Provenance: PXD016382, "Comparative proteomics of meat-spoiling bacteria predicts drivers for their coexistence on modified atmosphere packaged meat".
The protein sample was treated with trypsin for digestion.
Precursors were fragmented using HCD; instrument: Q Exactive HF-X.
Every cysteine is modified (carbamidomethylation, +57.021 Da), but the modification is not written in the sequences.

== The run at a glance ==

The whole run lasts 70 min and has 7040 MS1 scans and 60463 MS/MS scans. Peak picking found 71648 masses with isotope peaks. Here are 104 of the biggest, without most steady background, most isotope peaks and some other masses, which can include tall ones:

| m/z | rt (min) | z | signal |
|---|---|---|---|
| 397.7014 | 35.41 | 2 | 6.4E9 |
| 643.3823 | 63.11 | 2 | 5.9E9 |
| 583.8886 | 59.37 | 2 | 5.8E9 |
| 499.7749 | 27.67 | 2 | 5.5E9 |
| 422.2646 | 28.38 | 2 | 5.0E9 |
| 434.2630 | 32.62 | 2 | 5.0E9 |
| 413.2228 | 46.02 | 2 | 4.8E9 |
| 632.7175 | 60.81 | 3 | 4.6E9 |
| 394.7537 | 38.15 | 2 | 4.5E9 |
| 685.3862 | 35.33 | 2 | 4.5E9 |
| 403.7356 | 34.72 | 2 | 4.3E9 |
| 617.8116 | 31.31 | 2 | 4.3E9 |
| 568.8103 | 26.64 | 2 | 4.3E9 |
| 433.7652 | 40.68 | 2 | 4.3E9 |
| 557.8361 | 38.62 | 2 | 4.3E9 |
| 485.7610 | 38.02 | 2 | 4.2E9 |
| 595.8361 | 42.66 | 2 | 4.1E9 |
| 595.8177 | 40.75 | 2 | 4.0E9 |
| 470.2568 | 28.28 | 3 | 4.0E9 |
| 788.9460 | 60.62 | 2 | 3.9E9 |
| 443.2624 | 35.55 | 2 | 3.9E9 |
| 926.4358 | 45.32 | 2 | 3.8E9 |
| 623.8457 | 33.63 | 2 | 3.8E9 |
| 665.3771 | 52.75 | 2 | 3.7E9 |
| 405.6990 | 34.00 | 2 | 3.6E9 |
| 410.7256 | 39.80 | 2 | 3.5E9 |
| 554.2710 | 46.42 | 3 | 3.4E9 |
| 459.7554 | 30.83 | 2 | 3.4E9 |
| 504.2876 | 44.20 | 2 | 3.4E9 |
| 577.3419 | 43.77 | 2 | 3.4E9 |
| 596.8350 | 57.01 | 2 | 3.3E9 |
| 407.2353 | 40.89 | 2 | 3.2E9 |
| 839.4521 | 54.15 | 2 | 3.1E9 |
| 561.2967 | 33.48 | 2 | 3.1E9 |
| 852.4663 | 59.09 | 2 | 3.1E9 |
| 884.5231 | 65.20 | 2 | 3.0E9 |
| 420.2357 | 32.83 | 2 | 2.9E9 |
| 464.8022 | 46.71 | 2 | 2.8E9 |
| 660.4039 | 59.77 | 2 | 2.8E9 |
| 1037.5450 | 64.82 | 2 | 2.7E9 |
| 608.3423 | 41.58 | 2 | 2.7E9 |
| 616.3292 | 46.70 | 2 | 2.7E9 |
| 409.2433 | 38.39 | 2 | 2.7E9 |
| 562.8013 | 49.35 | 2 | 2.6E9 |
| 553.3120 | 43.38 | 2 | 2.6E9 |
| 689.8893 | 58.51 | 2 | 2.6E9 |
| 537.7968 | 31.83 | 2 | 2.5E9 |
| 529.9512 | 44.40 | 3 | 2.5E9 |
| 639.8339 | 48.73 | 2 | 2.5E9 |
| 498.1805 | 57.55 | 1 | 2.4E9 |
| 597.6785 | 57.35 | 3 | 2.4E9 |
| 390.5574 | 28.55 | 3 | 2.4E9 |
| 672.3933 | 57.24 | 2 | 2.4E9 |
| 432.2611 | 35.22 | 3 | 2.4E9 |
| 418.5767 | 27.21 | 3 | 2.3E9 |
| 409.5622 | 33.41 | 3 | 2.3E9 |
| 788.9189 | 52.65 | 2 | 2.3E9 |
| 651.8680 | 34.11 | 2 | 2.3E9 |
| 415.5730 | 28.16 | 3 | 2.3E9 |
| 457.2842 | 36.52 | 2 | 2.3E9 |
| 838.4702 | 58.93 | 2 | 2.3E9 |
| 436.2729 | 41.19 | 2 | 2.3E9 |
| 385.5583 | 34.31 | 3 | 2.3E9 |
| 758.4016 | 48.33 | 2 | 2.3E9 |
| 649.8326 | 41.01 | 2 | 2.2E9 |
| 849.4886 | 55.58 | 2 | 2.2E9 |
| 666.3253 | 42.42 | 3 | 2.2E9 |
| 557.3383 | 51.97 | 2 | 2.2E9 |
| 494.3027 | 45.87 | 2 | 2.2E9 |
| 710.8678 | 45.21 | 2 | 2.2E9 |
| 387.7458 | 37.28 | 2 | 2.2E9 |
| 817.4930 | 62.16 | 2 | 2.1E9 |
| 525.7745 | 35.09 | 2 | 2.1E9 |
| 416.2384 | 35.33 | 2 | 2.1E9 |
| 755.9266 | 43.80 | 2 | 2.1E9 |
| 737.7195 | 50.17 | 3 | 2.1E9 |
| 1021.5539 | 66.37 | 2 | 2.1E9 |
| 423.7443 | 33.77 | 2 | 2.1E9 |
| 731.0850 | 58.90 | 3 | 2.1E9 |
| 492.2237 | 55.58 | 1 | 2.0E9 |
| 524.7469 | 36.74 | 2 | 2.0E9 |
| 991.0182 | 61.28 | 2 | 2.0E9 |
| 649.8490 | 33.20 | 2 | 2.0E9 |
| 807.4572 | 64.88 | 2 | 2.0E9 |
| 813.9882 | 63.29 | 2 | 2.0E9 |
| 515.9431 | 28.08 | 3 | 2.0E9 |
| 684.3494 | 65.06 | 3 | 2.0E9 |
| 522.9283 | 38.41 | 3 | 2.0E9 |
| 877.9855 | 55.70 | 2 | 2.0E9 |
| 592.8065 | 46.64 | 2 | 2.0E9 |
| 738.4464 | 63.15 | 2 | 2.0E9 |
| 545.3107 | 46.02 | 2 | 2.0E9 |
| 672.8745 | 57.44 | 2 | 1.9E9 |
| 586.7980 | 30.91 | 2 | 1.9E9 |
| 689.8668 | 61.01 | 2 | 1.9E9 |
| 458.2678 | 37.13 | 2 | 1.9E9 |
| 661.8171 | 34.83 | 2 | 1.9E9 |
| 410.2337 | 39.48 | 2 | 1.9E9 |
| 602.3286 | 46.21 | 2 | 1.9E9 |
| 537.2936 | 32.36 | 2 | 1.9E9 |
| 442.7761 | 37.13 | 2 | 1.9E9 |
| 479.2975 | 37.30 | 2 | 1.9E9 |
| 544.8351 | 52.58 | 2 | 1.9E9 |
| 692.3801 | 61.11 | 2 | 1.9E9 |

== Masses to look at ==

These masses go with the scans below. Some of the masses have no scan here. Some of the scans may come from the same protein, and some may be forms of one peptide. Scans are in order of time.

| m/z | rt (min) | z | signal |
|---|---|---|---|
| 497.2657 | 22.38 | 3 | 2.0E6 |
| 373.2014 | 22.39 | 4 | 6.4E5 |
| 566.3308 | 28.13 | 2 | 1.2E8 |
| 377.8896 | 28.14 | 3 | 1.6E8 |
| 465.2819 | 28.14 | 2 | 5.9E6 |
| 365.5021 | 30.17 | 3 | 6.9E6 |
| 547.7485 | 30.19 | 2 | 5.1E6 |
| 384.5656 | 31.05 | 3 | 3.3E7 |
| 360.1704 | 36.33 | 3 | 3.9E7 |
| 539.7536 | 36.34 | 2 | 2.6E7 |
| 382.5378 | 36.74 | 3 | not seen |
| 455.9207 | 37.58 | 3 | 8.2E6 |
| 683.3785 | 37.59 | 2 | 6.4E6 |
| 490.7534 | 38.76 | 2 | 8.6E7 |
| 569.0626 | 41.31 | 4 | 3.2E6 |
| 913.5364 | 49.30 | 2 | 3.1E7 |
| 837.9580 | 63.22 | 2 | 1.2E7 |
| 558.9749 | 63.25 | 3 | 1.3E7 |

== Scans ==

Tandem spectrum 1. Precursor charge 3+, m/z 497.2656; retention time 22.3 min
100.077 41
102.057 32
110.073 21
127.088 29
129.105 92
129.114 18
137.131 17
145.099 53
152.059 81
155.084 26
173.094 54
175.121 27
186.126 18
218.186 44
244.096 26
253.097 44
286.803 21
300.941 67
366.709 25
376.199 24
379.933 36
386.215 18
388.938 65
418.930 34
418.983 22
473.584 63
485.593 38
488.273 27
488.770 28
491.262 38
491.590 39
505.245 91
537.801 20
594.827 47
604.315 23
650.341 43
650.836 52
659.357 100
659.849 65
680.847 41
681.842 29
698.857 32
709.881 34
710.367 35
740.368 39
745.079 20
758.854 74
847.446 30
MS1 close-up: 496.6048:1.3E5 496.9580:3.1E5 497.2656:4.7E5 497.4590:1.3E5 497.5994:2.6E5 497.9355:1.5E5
Identified fragments:
175.121	y_1
376.199	y_3
505.245	y_4
604.315	y_5
366.709	y_6++
847.446	y_7
488.273	y_8++
537.801	y_9++
594.827	y_10++
659.357	y_11++
709.881	y_12++
473.584	y_12+++
173.094	b_2
650.341	y_11-H2O++
650.836	y_11-NH3++
155.084	b_2-H2O
740.368	b_7-H2O
145.099	a_2
491.262	precursor-H2O+++
491.590	precursor-NH3+++
102.057	Imm-E
129.114	Imm-R
488.770	y_8++ isotope
Likeliest peptide: ATENVKDKVESNR (very high, 99%)
Protein: Alkaline shock protein 23 (CNY62_12520, A0A1D2LB21)

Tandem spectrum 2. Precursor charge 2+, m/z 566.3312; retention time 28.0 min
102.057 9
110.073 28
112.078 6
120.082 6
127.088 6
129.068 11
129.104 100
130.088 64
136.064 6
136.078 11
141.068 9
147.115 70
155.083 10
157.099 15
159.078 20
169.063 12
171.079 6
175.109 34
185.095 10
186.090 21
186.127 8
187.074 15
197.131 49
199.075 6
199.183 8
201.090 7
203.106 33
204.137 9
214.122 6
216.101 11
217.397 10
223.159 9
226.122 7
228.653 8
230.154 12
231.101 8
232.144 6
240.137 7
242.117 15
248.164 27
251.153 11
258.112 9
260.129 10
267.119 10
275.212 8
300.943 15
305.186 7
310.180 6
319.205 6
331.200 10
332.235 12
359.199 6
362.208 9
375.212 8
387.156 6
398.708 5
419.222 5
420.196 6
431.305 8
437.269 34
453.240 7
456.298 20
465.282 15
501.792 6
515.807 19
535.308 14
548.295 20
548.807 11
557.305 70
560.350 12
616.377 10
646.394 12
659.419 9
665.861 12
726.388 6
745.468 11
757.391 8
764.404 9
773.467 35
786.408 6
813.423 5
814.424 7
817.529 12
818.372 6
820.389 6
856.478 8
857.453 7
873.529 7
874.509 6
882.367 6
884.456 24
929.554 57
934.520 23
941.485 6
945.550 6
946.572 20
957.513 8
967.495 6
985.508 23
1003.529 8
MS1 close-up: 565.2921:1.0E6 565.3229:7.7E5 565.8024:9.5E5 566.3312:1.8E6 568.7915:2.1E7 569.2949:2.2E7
Identified fragments:
147.115	y_1
275.212	y_2
332.235	y_3
431.305	y_4
560.350	y_5
659.419	y_6
773.467	y_7
929.554	y_9
465.282	y_9++
515.807	y_10++
203.106	b_2
260.129	b_3
359.199	b_4
857.453	b_9
129.104	y_1-H2O
130.088	y_1-NH3
185.095	b_2-H2O
242.117	b_3-H2O
175.109	a_2
102.057	Imm-E
Likeliest peptide: TTGVNVEVGKK (very high, 99%)
Protein: Alkaline shock protein 23 (CNY62_12520, A0A1D2LB21)

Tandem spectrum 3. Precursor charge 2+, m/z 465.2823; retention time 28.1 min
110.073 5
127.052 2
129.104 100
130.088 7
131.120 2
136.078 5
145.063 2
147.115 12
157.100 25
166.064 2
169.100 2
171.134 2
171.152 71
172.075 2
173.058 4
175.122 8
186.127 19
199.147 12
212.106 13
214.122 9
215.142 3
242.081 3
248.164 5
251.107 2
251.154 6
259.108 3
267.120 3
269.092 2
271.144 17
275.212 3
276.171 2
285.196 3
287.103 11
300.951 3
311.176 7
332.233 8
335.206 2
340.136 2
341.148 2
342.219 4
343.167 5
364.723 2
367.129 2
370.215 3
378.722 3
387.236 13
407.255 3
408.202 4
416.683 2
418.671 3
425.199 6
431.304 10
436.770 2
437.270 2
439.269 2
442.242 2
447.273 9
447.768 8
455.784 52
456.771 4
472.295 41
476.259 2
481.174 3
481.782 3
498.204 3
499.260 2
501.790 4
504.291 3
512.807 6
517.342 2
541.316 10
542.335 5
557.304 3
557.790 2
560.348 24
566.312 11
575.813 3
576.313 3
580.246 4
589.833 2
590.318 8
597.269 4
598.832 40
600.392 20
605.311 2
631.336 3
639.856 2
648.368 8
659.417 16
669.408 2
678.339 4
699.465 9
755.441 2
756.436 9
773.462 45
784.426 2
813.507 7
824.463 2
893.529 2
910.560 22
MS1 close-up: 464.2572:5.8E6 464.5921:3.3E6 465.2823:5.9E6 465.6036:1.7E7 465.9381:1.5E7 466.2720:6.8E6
Compared with scan 2, the neutral mass is about 202.10 Da lighter. The two peak together, so the shorter may have broken off the longer in the ion source. Shared peaks include scan 2's y_1, y_2, y_3, y_4, y_5, y_6 and y_7. Shifted by that mass: that scan's b_4 to 157.100 (b_2 here).
Identified fragments:
147.115	y_1
275.212	y_2
332.233	y_3
431.304	y_4
560.348	y_5
659.417	y_6
773.462	y_7
387.236	y_7++
436.770	y_8++
157.100	b_2
271.144	b_3
370.215	b_4
499.260	b_5
130.088	y_1-NH3
542.335	y_5-H2O
756.436	y_7-NH3
378.722	y_7-NH3++
129.104	a_2
342.219	a_4
456.771	precursor-NH3++
285.196	internal-VGK
343.167	internal-NVE
Likeliest peptide: GVNVEVGKK (very high, 99%)
Protein: Alkaline shock protein 23 (CNY62_12520, A0A1D2LB21)

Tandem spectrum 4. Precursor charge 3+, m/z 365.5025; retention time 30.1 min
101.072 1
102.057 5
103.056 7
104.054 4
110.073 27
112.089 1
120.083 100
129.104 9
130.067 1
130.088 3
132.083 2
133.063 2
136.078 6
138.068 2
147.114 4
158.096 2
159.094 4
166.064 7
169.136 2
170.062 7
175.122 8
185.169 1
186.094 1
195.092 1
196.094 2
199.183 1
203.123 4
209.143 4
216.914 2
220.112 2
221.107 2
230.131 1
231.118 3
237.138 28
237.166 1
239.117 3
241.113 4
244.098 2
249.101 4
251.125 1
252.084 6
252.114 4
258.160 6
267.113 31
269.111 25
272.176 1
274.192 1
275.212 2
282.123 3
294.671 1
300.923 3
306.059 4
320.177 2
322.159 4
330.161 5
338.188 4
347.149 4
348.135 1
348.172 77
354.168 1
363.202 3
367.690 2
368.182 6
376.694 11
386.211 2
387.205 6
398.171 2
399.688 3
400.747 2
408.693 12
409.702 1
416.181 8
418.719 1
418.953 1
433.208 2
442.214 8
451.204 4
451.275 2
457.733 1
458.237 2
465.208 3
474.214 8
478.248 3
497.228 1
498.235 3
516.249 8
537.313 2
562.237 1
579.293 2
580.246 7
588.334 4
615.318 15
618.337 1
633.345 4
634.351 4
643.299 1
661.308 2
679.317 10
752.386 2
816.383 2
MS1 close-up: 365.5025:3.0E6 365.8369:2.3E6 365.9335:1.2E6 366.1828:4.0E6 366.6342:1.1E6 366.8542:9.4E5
Identified fragments:
175.122	y_1
322.159	y_2
451.204	y_3
580.246	y_4
679.317	y_5
816.383	y_6
408.693	y_6++
474.214	y_7++
416.181	b_3
158.096	y_1-NH3
258.160	y_2-CH4SO
387.205	y_3-CH4SO
516.249	y_4-CH4SO
562.237	y_4-H2O
615.318	y_5-CH4SO
661.308	y_5-H2O
376.694	y_6-CH4SO++
399.688	y_6-H2O++
442.214	y_7-CH4SO++
465.208	y_7-H2O++
398.171	b_3-H2O
251.125	a_2
368.182	internal-MHV
497.228	internal-MHVE
102.057	Imm-E
104.054	Imm-M
110.073	Imm-H
112.089	Imm-R-NH3
120.083	Imm-F
Likeliest peptide: FMHVEEM(ox)R (very high, 99%)
Protein: UDP-N-acetylglucosamine 1-carboxyvinyltransferase (murA, A0A1D2JY01)

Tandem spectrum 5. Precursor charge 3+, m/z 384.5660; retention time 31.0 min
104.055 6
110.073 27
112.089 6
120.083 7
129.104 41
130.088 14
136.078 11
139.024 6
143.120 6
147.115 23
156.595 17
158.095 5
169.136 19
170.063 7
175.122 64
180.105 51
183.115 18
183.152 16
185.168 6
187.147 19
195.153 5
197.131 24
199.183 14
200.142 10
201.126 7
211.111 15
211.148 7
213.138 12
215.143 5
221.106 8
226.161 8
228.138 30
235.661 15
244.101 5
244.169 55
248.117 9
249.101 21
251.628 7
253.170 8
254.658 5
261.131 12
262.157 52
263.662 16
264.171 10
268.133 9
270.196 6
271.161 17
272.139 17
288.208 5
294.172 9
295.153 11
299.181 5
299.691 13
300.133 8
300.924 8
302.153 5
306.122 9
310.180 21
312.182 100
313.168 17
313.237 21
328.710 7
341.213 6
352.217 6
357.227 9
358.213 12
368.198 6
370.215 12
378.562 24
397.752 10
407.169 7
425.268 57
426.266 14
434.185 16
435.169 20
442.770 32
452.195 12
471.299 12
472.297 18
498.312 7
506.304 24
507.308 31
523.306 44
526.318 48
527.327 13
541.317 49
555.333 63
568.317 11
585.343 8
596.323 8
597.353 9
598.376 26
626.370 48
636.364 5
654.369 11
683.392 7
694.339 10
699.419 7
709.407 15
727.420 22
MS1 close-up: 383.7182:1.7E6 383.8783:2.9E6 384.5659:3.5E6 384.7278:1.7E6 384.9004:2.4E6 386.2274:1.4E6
Identified fragments:
175.122	y_1
312.182	y_2
156.595	y_2++
425.268	y_3
213.138	y_3++
526.318	y_4
263.662	y_4++
597.353	y_5
299.181	y_5++
270.196	b_2
498.312	b_4
555.333	b_5
626.370	b_6
727.420	b_7
158.095	y_1-NH3
294.172	y_2-H2O
295.153	y_2-NH3
254.658	y_4-H2O++
636.364	y_6-H2O
253.170	b_2-NH3
368.198	b_3-NH3
709.407	b_7-H2O
357.227	a_3
598.376	a_6
378.562	precursor-H2O+++
110.073	Imm-H
112.089	Imm-R-NH3
Likeliest peptide: LRDLGATIHR (very high, 99%)
Protein: UDP-N-acetylglucosamine 1-carboxyvinyltransferase (murA, A0A1D2JY01)
Another precursor seems to contribute: QHGELNLNPK/3 at m/z 383.88, with y_1 147.115, y_2 244.169, y_3 358.213, b_4 452.195, y_4 471.299, y_5 585.343

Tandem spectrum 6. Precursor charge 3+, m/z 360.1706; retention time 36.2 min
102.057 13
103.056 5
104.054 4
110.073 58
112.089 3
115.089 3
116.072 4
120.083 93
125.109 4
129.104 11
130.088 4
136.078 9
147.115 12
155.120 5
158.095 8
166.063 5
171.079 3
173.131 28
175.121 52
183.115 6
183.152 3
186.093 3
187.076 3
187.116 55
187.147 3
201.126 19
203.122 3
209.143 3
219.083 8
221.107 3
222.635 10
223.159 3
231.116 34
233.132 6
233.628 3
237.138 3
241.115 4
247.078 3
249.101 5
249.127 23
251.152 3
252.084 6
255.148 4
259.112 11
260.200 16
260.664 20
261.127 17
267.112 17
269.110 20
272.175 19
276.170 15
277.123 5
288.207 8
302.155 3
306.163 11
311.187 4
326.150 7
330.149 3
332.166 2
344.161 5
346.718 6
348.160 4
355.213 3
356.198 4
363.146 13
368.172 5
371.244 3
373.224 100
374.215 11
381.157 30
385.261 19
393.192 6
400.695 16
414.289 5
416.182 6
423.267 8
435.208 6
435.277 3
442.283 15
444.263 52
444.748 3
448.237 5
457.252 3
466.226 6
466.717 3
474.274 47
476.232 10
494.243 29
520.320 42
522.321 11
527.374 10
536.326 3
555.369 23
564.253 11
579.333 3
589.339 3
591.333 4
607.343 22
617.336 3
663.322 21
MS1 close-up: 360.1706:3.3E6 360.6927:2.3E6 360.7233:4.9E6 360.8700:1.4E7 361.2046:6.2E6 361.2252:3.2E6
Against scan 4, the neutral mass is about 16.00 Da lighter. Recurring here: that scan's b_3 and y_1. Shifted by that mass, divided by the ion's charge: that scan's y_2 to 306.163, y_3 to 435.208, y_4 to 564.253, y_5 to 663.322, y_6++ to 400.695.
Identified fragments:
175.121	y_1
306.163	y_2
435.208	y_3
564.253	y_4
663.322	y_5
332.166	y_5++
400.695	y_6++
416.182	b_3
158.095	y_1-NH3
249.127	b_4-H2O++
102.057	Imm-E
104.054	Imm-M
110.073	Imm-H
112.089	Imm-R-NH3
120.083	Imm-F
Likeliest peptide: FMHVEEMR (very high, 99%)
Protein: UDP-N-acetylglucosamine 1-carboxyvinyltransferase (murA, A0A1D2JY01)

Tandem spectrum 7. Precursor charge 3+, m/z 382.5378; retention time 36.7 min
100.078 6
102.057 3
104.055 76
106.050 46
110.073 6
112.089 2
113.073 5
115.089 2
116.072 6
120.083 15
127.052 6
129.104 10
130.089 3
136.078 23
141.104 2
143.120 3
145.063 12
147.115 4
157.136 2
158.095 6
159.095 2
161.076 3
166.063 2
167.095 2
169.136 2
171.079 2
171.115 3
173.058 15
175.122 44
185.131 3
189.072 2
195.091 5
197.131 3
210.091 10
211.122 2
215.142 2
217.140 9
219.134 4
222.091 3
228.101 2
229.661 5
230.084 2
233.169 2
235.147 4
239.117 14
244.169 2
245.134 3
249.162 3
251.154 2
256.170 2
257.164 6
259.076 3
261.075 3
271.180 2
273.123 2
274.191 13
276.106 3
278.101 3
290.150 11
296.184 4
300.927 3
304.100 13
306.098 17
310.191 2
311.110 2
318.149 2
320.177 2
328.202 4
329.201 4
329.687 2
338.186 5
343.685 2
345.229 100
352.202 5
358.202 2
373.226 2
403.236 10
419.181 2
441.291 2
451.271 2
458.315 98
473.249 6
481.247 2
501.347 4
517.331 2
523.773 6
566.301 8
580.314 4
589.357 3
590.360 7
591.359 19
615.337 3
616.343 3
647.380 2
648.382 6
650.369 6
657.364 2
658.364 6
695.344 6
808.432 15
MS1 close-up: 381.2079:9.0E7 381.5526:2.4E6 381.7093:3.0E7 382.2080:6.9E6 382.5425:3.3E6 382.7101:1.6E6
Identified fragments:
175.122	y_1
290.150	y_2
403.236	y_3
566.301	y_4
695.344	y_5
808.432	y_6
473.249	y_7++
523.773	y_8++
338.186	b_3
451.271	b_4
580.314	b_5
158.095	y_1-NH3
273.123	y_2-NH3
320.177	b_3-H2O
310.191	a_3
102.057	Imm-E
110.073	Imm-H
112.089	Imm-R-NH3
136.078	Imm-Y
Likeliest peptide: VTHLEYLDR (high, 90%)
Protein: UDP-N-acetylglucosamine 1-carboxyvinyltransferase (murA, A0A1D2JY01)

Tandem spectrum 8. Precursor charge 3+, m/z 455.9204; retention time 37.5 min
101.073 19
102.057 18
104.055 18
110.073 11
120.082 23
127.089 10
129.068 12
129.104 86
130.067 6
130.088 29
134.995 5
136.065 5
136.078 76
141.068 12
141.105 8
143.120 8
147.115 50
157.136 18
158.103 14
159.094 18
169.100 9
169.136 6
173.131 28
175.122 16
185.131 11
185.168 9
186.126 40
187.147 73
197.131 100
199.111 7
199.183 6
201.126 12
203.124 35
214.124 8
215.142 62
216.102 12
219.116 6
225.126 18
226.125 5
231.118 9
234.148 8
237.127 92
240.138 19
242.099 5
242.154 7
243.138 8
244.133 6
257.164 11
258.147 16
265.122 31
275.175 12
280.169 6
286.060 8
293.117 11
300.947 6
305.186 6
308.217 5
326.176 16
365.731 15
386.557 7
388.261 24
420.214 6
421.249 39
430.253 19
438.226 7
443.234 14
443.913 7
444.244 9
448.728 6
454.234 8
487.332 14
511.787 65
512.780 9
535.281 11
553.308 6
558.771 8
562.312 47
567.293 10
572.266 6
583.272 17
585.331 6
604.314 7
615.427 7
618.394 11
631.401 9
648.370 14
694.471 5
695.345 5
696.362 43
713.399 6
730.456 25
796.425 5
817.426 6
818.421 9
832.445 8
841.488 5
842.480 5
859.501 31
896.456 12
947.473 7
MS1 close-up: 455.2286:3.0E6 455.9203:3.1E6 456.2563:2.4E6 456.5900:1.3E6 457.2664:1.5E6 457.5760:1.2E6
Identified fragments:
147.115	y_1
275.175	y_2
388.261	y_3
487.332	y_4
615.427	y_5
308.217	y_5++
730.456	y_6
365.731	y_6++
859.501	y_7
430.253	y_7++
511.787	y_8++
562.312	y_9++
243.138	b_2
129.104	y_1-H2O
130.088	y_1-NH3
257.164	y_2-H2O
258.147	y_2-NH3
841.488	y_7-H2O
842.480	y_7-NH3
421.249	y_7-H2O++
553.308	y_9-H2O++
225.126	b_2-H2O
326.176	b_3-H2O
102.057	a_1
215.142	a_2
101.073	Imm-Q
136.078	Imm-Y
Likeliest peptide: ELTYEDKVLQK (very high, 99%)
Protein: Alkaline shock protein 23 (CNY62_12520, A0A1D2LB21)

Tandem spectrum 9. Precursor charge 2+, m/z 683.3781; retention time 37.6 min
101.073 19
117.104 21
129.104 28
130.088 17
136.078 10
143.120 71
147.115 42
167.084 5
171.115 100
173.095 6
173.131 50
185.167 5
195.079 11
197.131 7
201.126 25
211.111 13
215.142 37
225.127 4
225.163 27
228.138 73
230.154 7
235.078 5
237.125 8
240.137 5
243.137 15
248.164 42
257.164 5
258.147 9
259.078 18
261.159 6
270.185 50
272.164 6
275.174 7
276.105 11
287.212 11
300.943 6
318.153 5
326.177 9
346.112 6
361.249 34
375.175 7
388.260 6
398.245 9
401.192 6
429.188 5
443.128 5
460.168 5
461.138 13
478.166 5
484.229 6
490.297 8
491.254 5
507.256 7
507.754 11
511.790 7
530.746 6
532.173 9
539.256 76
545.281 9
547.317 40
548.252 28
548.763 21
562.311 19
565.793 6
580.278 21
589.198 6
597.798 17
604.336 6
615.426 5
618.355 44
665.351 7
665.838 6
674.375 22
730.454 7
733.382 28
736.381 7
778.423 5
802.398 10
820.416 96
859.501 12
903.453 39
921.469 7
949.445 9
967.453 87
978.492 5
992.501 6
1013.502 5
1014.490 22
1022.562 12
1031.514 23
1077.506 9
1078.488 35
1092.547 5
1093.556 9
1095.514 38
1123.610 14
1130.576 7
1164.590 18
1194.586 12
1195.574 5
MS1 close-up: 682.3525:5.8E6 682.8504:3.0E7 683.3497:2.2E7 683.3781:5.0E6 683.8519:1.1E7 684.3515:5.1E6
Same neutral mass as scan 8, at another charge and at about the same time. Recurring here: scan 8's y_1, y_2, y_3, y_5, y_6, y_7, y_8++ and y_9++.
Identified fragments:
147.115	y_1
275.174	y_2
388.260	y_3
615.426	y_5
730.454	y_6
859.501	y_7
1022.562	y_8
511.790	y_8++
1123.610	y_9
562.311	y_9++
243.137	b_2
507.256	b_4
978.492	b_8
129.104	y_1-H2O
130.088	y_1-NH3
257.164	y_2-H2O
258.147	y_2-NH3
225.127	b_2-H2O
326.177	b_3-H2O
215.142	a_2
674.375	precursor-H2O++
101.073	Imm-Q
136.078	Imm-Y
Likeliest peptide: ELTYEDKVLQK (high, 90%)
Protein: Alkaline shock protein 23 (CNY62_12520, A0A1D2LB21)
Another precursor seems to contribute: GLVQM(ox)SDAGELTK/2 at m/z 682.85, with b_2 171.115, y_2 248.164, b_3 270.185, y_3 361.249, b_4 398.245, b_5 545.281, y_5 547.317, y_6 618.355, y_7 733.382, y_8 820.416, y_9 967.453, y_10 1095.514, y_11 1194.586

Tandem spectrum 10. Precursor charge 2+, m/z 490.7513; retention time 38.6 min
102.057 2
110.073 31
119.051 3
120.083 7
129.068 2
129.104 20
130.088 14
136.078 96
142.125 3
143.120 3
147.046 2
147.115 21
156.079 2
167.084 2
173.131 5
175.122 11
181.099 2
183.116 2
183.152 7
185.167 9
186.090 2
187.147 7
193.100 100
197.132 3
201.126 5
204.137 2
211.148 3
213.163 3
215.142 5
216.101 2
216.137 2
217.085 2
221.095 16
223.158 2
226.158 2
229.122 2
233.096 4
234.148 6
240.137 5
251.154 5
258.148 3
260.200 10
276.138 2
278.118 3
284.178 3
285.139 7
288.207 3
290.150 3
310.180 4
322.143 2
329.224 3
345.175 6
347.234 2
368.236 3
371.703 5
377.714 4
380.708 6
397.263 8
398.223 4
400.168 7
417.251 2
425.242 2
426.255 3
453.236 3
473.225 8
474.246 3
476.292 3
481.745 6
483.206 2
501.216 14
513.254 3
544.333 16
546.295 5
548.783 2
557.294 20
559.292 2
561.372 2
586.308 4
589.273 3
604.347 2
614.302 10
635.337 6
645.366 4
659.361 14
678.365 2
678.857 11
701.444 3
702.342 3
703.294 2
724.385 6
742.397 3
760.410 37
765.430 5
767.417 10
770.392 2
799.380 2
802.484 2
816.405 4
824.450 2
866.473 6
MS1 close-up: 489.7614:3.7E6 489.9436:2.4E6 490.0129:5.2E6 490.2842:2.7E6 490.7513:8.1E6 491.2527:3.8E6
Identified fragments:
147.115	y_1
260.200	y_2
397.263	y_3
544.333	y_4
659.361	y_5
760.410	y_6
380.708	y_6++
221.095	b_2
322.143	b_3
129.104	y_1-H2O
130.088	y_1-NH3
742.397	y_6-H2O
371.703	y_6-H2O++
453.236	y_7-H2O++
703.294	b_6-H2O
193.100	a_2
481.745	precursor-H2O++
217.085	internal-TD
223.158	internal-HL-CO
251.154	internal-HL
285.139	internal-FH
398.223	internal-FHL
400.168	internal-DFH
501.216	internal-TDFH
513.254	internal-DFHL
110.073	Imm-H
120.083	Imm-F
136.078	Imm-Y
Likeliest peptide: GYTDFHLK (very high, 99%)
Protein: UDP-N-acetylglucosamine 1-carboxyvinyltransferase (murA, A0A1D2JY01)

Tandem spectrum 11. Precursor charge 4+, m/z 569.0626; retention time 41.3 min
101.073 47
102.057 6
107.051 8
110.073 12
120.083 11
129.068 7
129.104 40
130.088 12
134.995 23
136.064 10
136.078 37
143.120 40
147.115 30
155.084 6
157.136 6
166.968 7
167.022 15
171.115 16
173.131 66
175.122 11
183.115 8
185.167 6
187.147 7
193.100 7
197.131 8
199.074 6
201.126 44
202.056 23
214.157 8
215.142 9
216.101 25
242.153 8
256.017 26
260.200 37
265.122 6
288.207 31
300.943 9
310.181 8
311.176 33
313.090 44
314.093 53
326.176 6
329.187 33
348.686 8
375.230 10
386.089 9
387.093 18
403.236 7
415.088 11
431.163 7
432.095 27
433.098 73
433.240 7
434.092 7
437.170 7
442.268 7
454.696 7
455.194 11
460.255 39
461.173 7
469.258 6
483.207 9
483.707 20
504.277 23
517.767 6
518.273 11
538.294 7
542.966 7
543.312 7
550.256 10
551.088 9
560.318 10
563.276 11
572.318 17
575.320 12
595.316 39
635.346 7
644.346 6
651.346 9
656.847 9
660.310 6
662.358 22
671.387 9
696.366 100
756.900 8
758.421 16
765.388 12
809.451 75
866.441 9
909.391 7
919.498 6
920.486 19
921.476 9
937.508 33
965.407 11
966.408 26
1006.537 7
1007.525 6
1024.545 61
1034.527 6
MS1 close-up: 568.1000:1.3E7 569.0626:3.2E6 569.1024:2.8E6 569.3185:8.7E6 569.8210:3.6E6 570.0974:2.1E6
Identified fragments:
175.122	y_1
288.207	y_2
403.236	y_3
504.277	y_4
575.320	y_5
662.358	y_6
201.126	b_2
756.900	b_14++
644.346	y_6-H2O
183.115	b_2-H2O
173.131	a_2
101.073	Imm-Q
102.057	Imm-E
Likeliest peptide: TVIM(ox)N(deam)GRKPLQGAEVSATDLR (moderate, 65%)
Protein: UDP-N-acetylglucosamine 1-carboxyvinyltransferase (murA, A0A1D2JY01), if the peptide is right

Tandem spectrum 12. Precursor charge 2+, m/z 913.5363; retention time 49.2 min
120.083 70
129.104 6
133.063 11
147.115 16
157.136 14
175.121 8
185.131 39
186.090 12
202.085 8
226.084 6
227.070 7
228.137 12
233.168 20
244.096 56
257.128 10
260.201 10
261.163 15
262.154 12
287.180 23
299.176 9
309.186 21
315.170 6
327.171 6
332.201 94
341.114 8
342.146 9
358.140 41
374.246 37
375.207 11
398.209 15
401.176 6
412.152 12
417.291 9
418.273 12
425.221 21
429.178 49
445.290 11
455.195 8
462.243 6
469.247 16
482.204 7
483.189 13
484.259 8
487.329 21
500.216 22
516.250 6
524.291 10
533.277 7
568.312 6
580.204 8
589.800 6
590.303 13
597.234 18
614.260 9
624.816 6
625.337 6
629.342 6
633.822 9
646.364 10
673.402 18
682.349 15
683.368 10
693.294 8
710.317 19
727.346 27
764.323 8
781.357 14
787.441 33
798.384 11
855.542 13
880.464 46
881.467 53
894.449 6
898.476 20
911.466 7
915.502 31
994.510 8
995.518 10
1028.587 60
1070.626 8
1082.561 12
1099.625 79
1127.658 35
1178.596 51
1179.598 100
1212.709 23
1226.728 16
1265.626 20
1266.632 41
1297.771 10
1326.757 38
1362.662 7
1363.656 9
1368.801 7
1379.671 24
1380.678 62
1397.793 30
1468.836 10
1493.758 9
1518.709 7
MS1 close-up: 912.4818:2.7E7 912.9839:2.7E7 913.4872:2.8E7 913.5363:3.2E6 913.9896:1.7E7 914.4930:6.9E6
Identified fragments:
147.115	y_1
418.273	y_4
855.542	y_8
1070.626	y_10
1127.658	y_11
1226.728	y_12
1297.771	y_13
1368.801	y_14
129.104	y_1-H2O
Likeliest peptide: ISVSAAAVGTNPQLVAVTK (high, 90%)
Protein: Pyridoxal phosphate homeostasis protein (BTBSAS_30107, A0A1D2LWJ8)

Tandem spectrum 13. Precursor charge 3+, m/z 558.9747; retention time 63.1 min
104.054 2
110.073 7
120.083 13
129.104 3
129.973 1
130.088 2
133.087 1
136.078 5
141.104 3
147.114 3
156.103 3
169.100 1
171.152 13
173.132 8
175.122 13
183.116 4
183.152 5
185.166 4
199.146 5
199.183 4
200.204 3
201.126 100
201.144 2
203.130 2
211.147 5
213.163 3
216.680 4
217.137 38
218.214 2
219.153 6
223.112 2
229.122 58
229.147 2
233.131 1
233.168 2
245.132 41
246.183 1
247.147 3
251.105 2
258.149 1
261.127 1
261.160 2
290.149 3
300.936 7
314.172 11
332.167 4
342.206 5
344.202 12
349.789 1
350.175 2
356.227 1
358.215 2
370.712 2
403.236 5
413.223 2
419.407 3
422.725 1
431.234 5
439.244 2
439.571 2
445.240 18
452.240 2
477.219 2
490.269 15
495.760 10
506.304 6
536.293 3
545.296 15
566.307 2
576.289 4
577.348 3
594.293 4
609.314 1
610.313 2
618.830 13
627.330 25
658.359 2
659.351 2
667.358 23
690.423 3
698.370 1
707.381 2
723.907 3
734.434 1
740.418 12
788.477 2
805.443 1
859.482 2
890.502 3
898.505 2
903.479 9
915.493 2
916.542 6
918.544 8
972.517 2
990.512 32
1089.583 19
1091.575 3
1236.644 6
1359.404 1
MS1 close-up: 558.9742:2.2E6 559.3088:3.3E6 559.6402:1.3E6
Identified fragments:
175.122	y_1
290.149	y_2
403.236	y_3
490.269	y_4
627.330	y_5
314.172	y_5++
740.418	y_6
370.712	y_6++
903.479	y_7
452.240	y_7++
990.512	y_8
495.760	y_8++
1089.583	y_9
545.296	y_9++
1236.644	y_10
618.830	y_10++
667.358	y_11++
445.240	y_11+++
723.907	y_12++
229.122	b_2
342.206	b_3
609.314	y_5-H2O
536.293	y_9-H2O++
610.313	y_10-NH3++
201.126	a_2
183.152	internal-LP-CO
211.147	internal-LP
217.137	internal-PF-CO
219.153	internal-FV-CO
223.112	internal-SY-CO
245.132	internal-PF
247.147	internal-FV
251.105	internal-SY
332.167	internal-VSY-H2O
344.202	internal-PFV
350.175	internal-VSY
358.215	internal-LPF
431.234	internal-PFVS
707.381	internal-PFVSYI
110.073	Imm-H
120.083	Imm-F
136.078	Imm-Y
Likeliest peptide: DILPFVSYIHSLDR (very high, 99%)
Protein: Pyridoxal phosphate homeostasis protein (BTBSAS_30107, A0A1D2LWJ8)

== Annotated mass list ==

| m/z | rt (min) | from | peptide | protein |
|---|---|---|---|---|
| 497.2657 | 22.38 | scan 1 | ATENVKDKVESNR | Alkaline shock protein 23 (A0A1D2LB21) |
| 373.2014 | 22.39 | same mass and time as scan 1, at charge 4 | ATENVKDKVESNR | Alkaline shock protein 23 (A0A1D2LB21) |
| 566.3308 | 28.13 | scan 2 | TTGVNVEVGKK | Alkaline shock protein 23 (A0A1D2LB21) |
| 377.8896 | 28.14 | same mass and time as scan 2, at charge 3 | TTGVNVEVGKK | Alkaline shock protein 23 (A0A1D2LB21) |
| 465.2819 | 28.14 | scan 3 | GVNVEVGKK | Alkaline shock protein 23 (A0A1D2LB21) |
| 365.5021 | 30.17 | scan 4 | FMHVEEM(ox)R | murA |
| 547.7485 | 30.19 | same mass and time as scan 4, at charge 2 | FMHVEEM(ox)R | murA |
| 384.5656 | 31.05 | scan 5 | LRDLGATIHR | murA |
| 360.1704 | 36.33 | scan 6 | FMHVEEMR | murA |
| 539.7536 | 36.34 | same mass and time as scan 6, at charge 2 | FMHVEEMR | murA |
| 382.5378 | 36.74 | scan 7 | VTHLEYLDR | murA |
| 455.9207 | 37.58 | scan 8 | ELTYEDKVLQK | Alkaline shock protein 23 (A0A1D2LB21) |
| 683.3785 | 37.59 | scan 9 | ELTYEDKVLQK | Alkaline shock protein 23 (A0A1D2LB21) |
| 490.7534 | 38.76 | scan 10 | GYTDFHLK | murA |
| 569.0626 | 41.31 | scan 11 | TVIM(ox)N(deam)GRKPLQGAEVSATDLR (uncertain) | murA, if the peptide is right |
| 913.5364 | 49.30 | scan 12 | ISVSAAAVGTNPQLVAVTK | Pyridoxal phosphate homeostasis protein (A0A1D2LWJ8) |
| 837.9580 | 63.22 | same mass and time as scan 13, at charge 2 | DILPFVSYIHSLDR | Pyridoxal phosphate homeostasis protein (A0A1D2LWJ8) |
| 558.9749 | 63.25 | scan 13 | DILPFVSYIHSLDR | Pyridoxal phosphate homeostasis protein (A0A1D2LWJ8) |

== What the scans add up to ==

- Scans 1, 2, 3, 8 and 9: 4 peptides of Alkaline shock protein 23 (CNY62_12520, A0A1D2LB21). These scans cover residues 22-32, 66-76 and 167-179 of its 181 residues.
- Scans 4, 5, 6, 7 and 10: 4 peptides of UDP-N-acetylglucosamine 1-carboxyvinyltransferase (murA, A0A1D2JY01). These scans cover residues 332-339 and 389-415 of its 433 residues. Scan 11 may belong here too.
- Scans 12 and 13: 2 peptides of Pyridoxal phosphate homeostasis protein (BTBSAS_30107, A0A1D2LWJ8). These scans cover residues 14-32 and 87-100 of its 224 residues.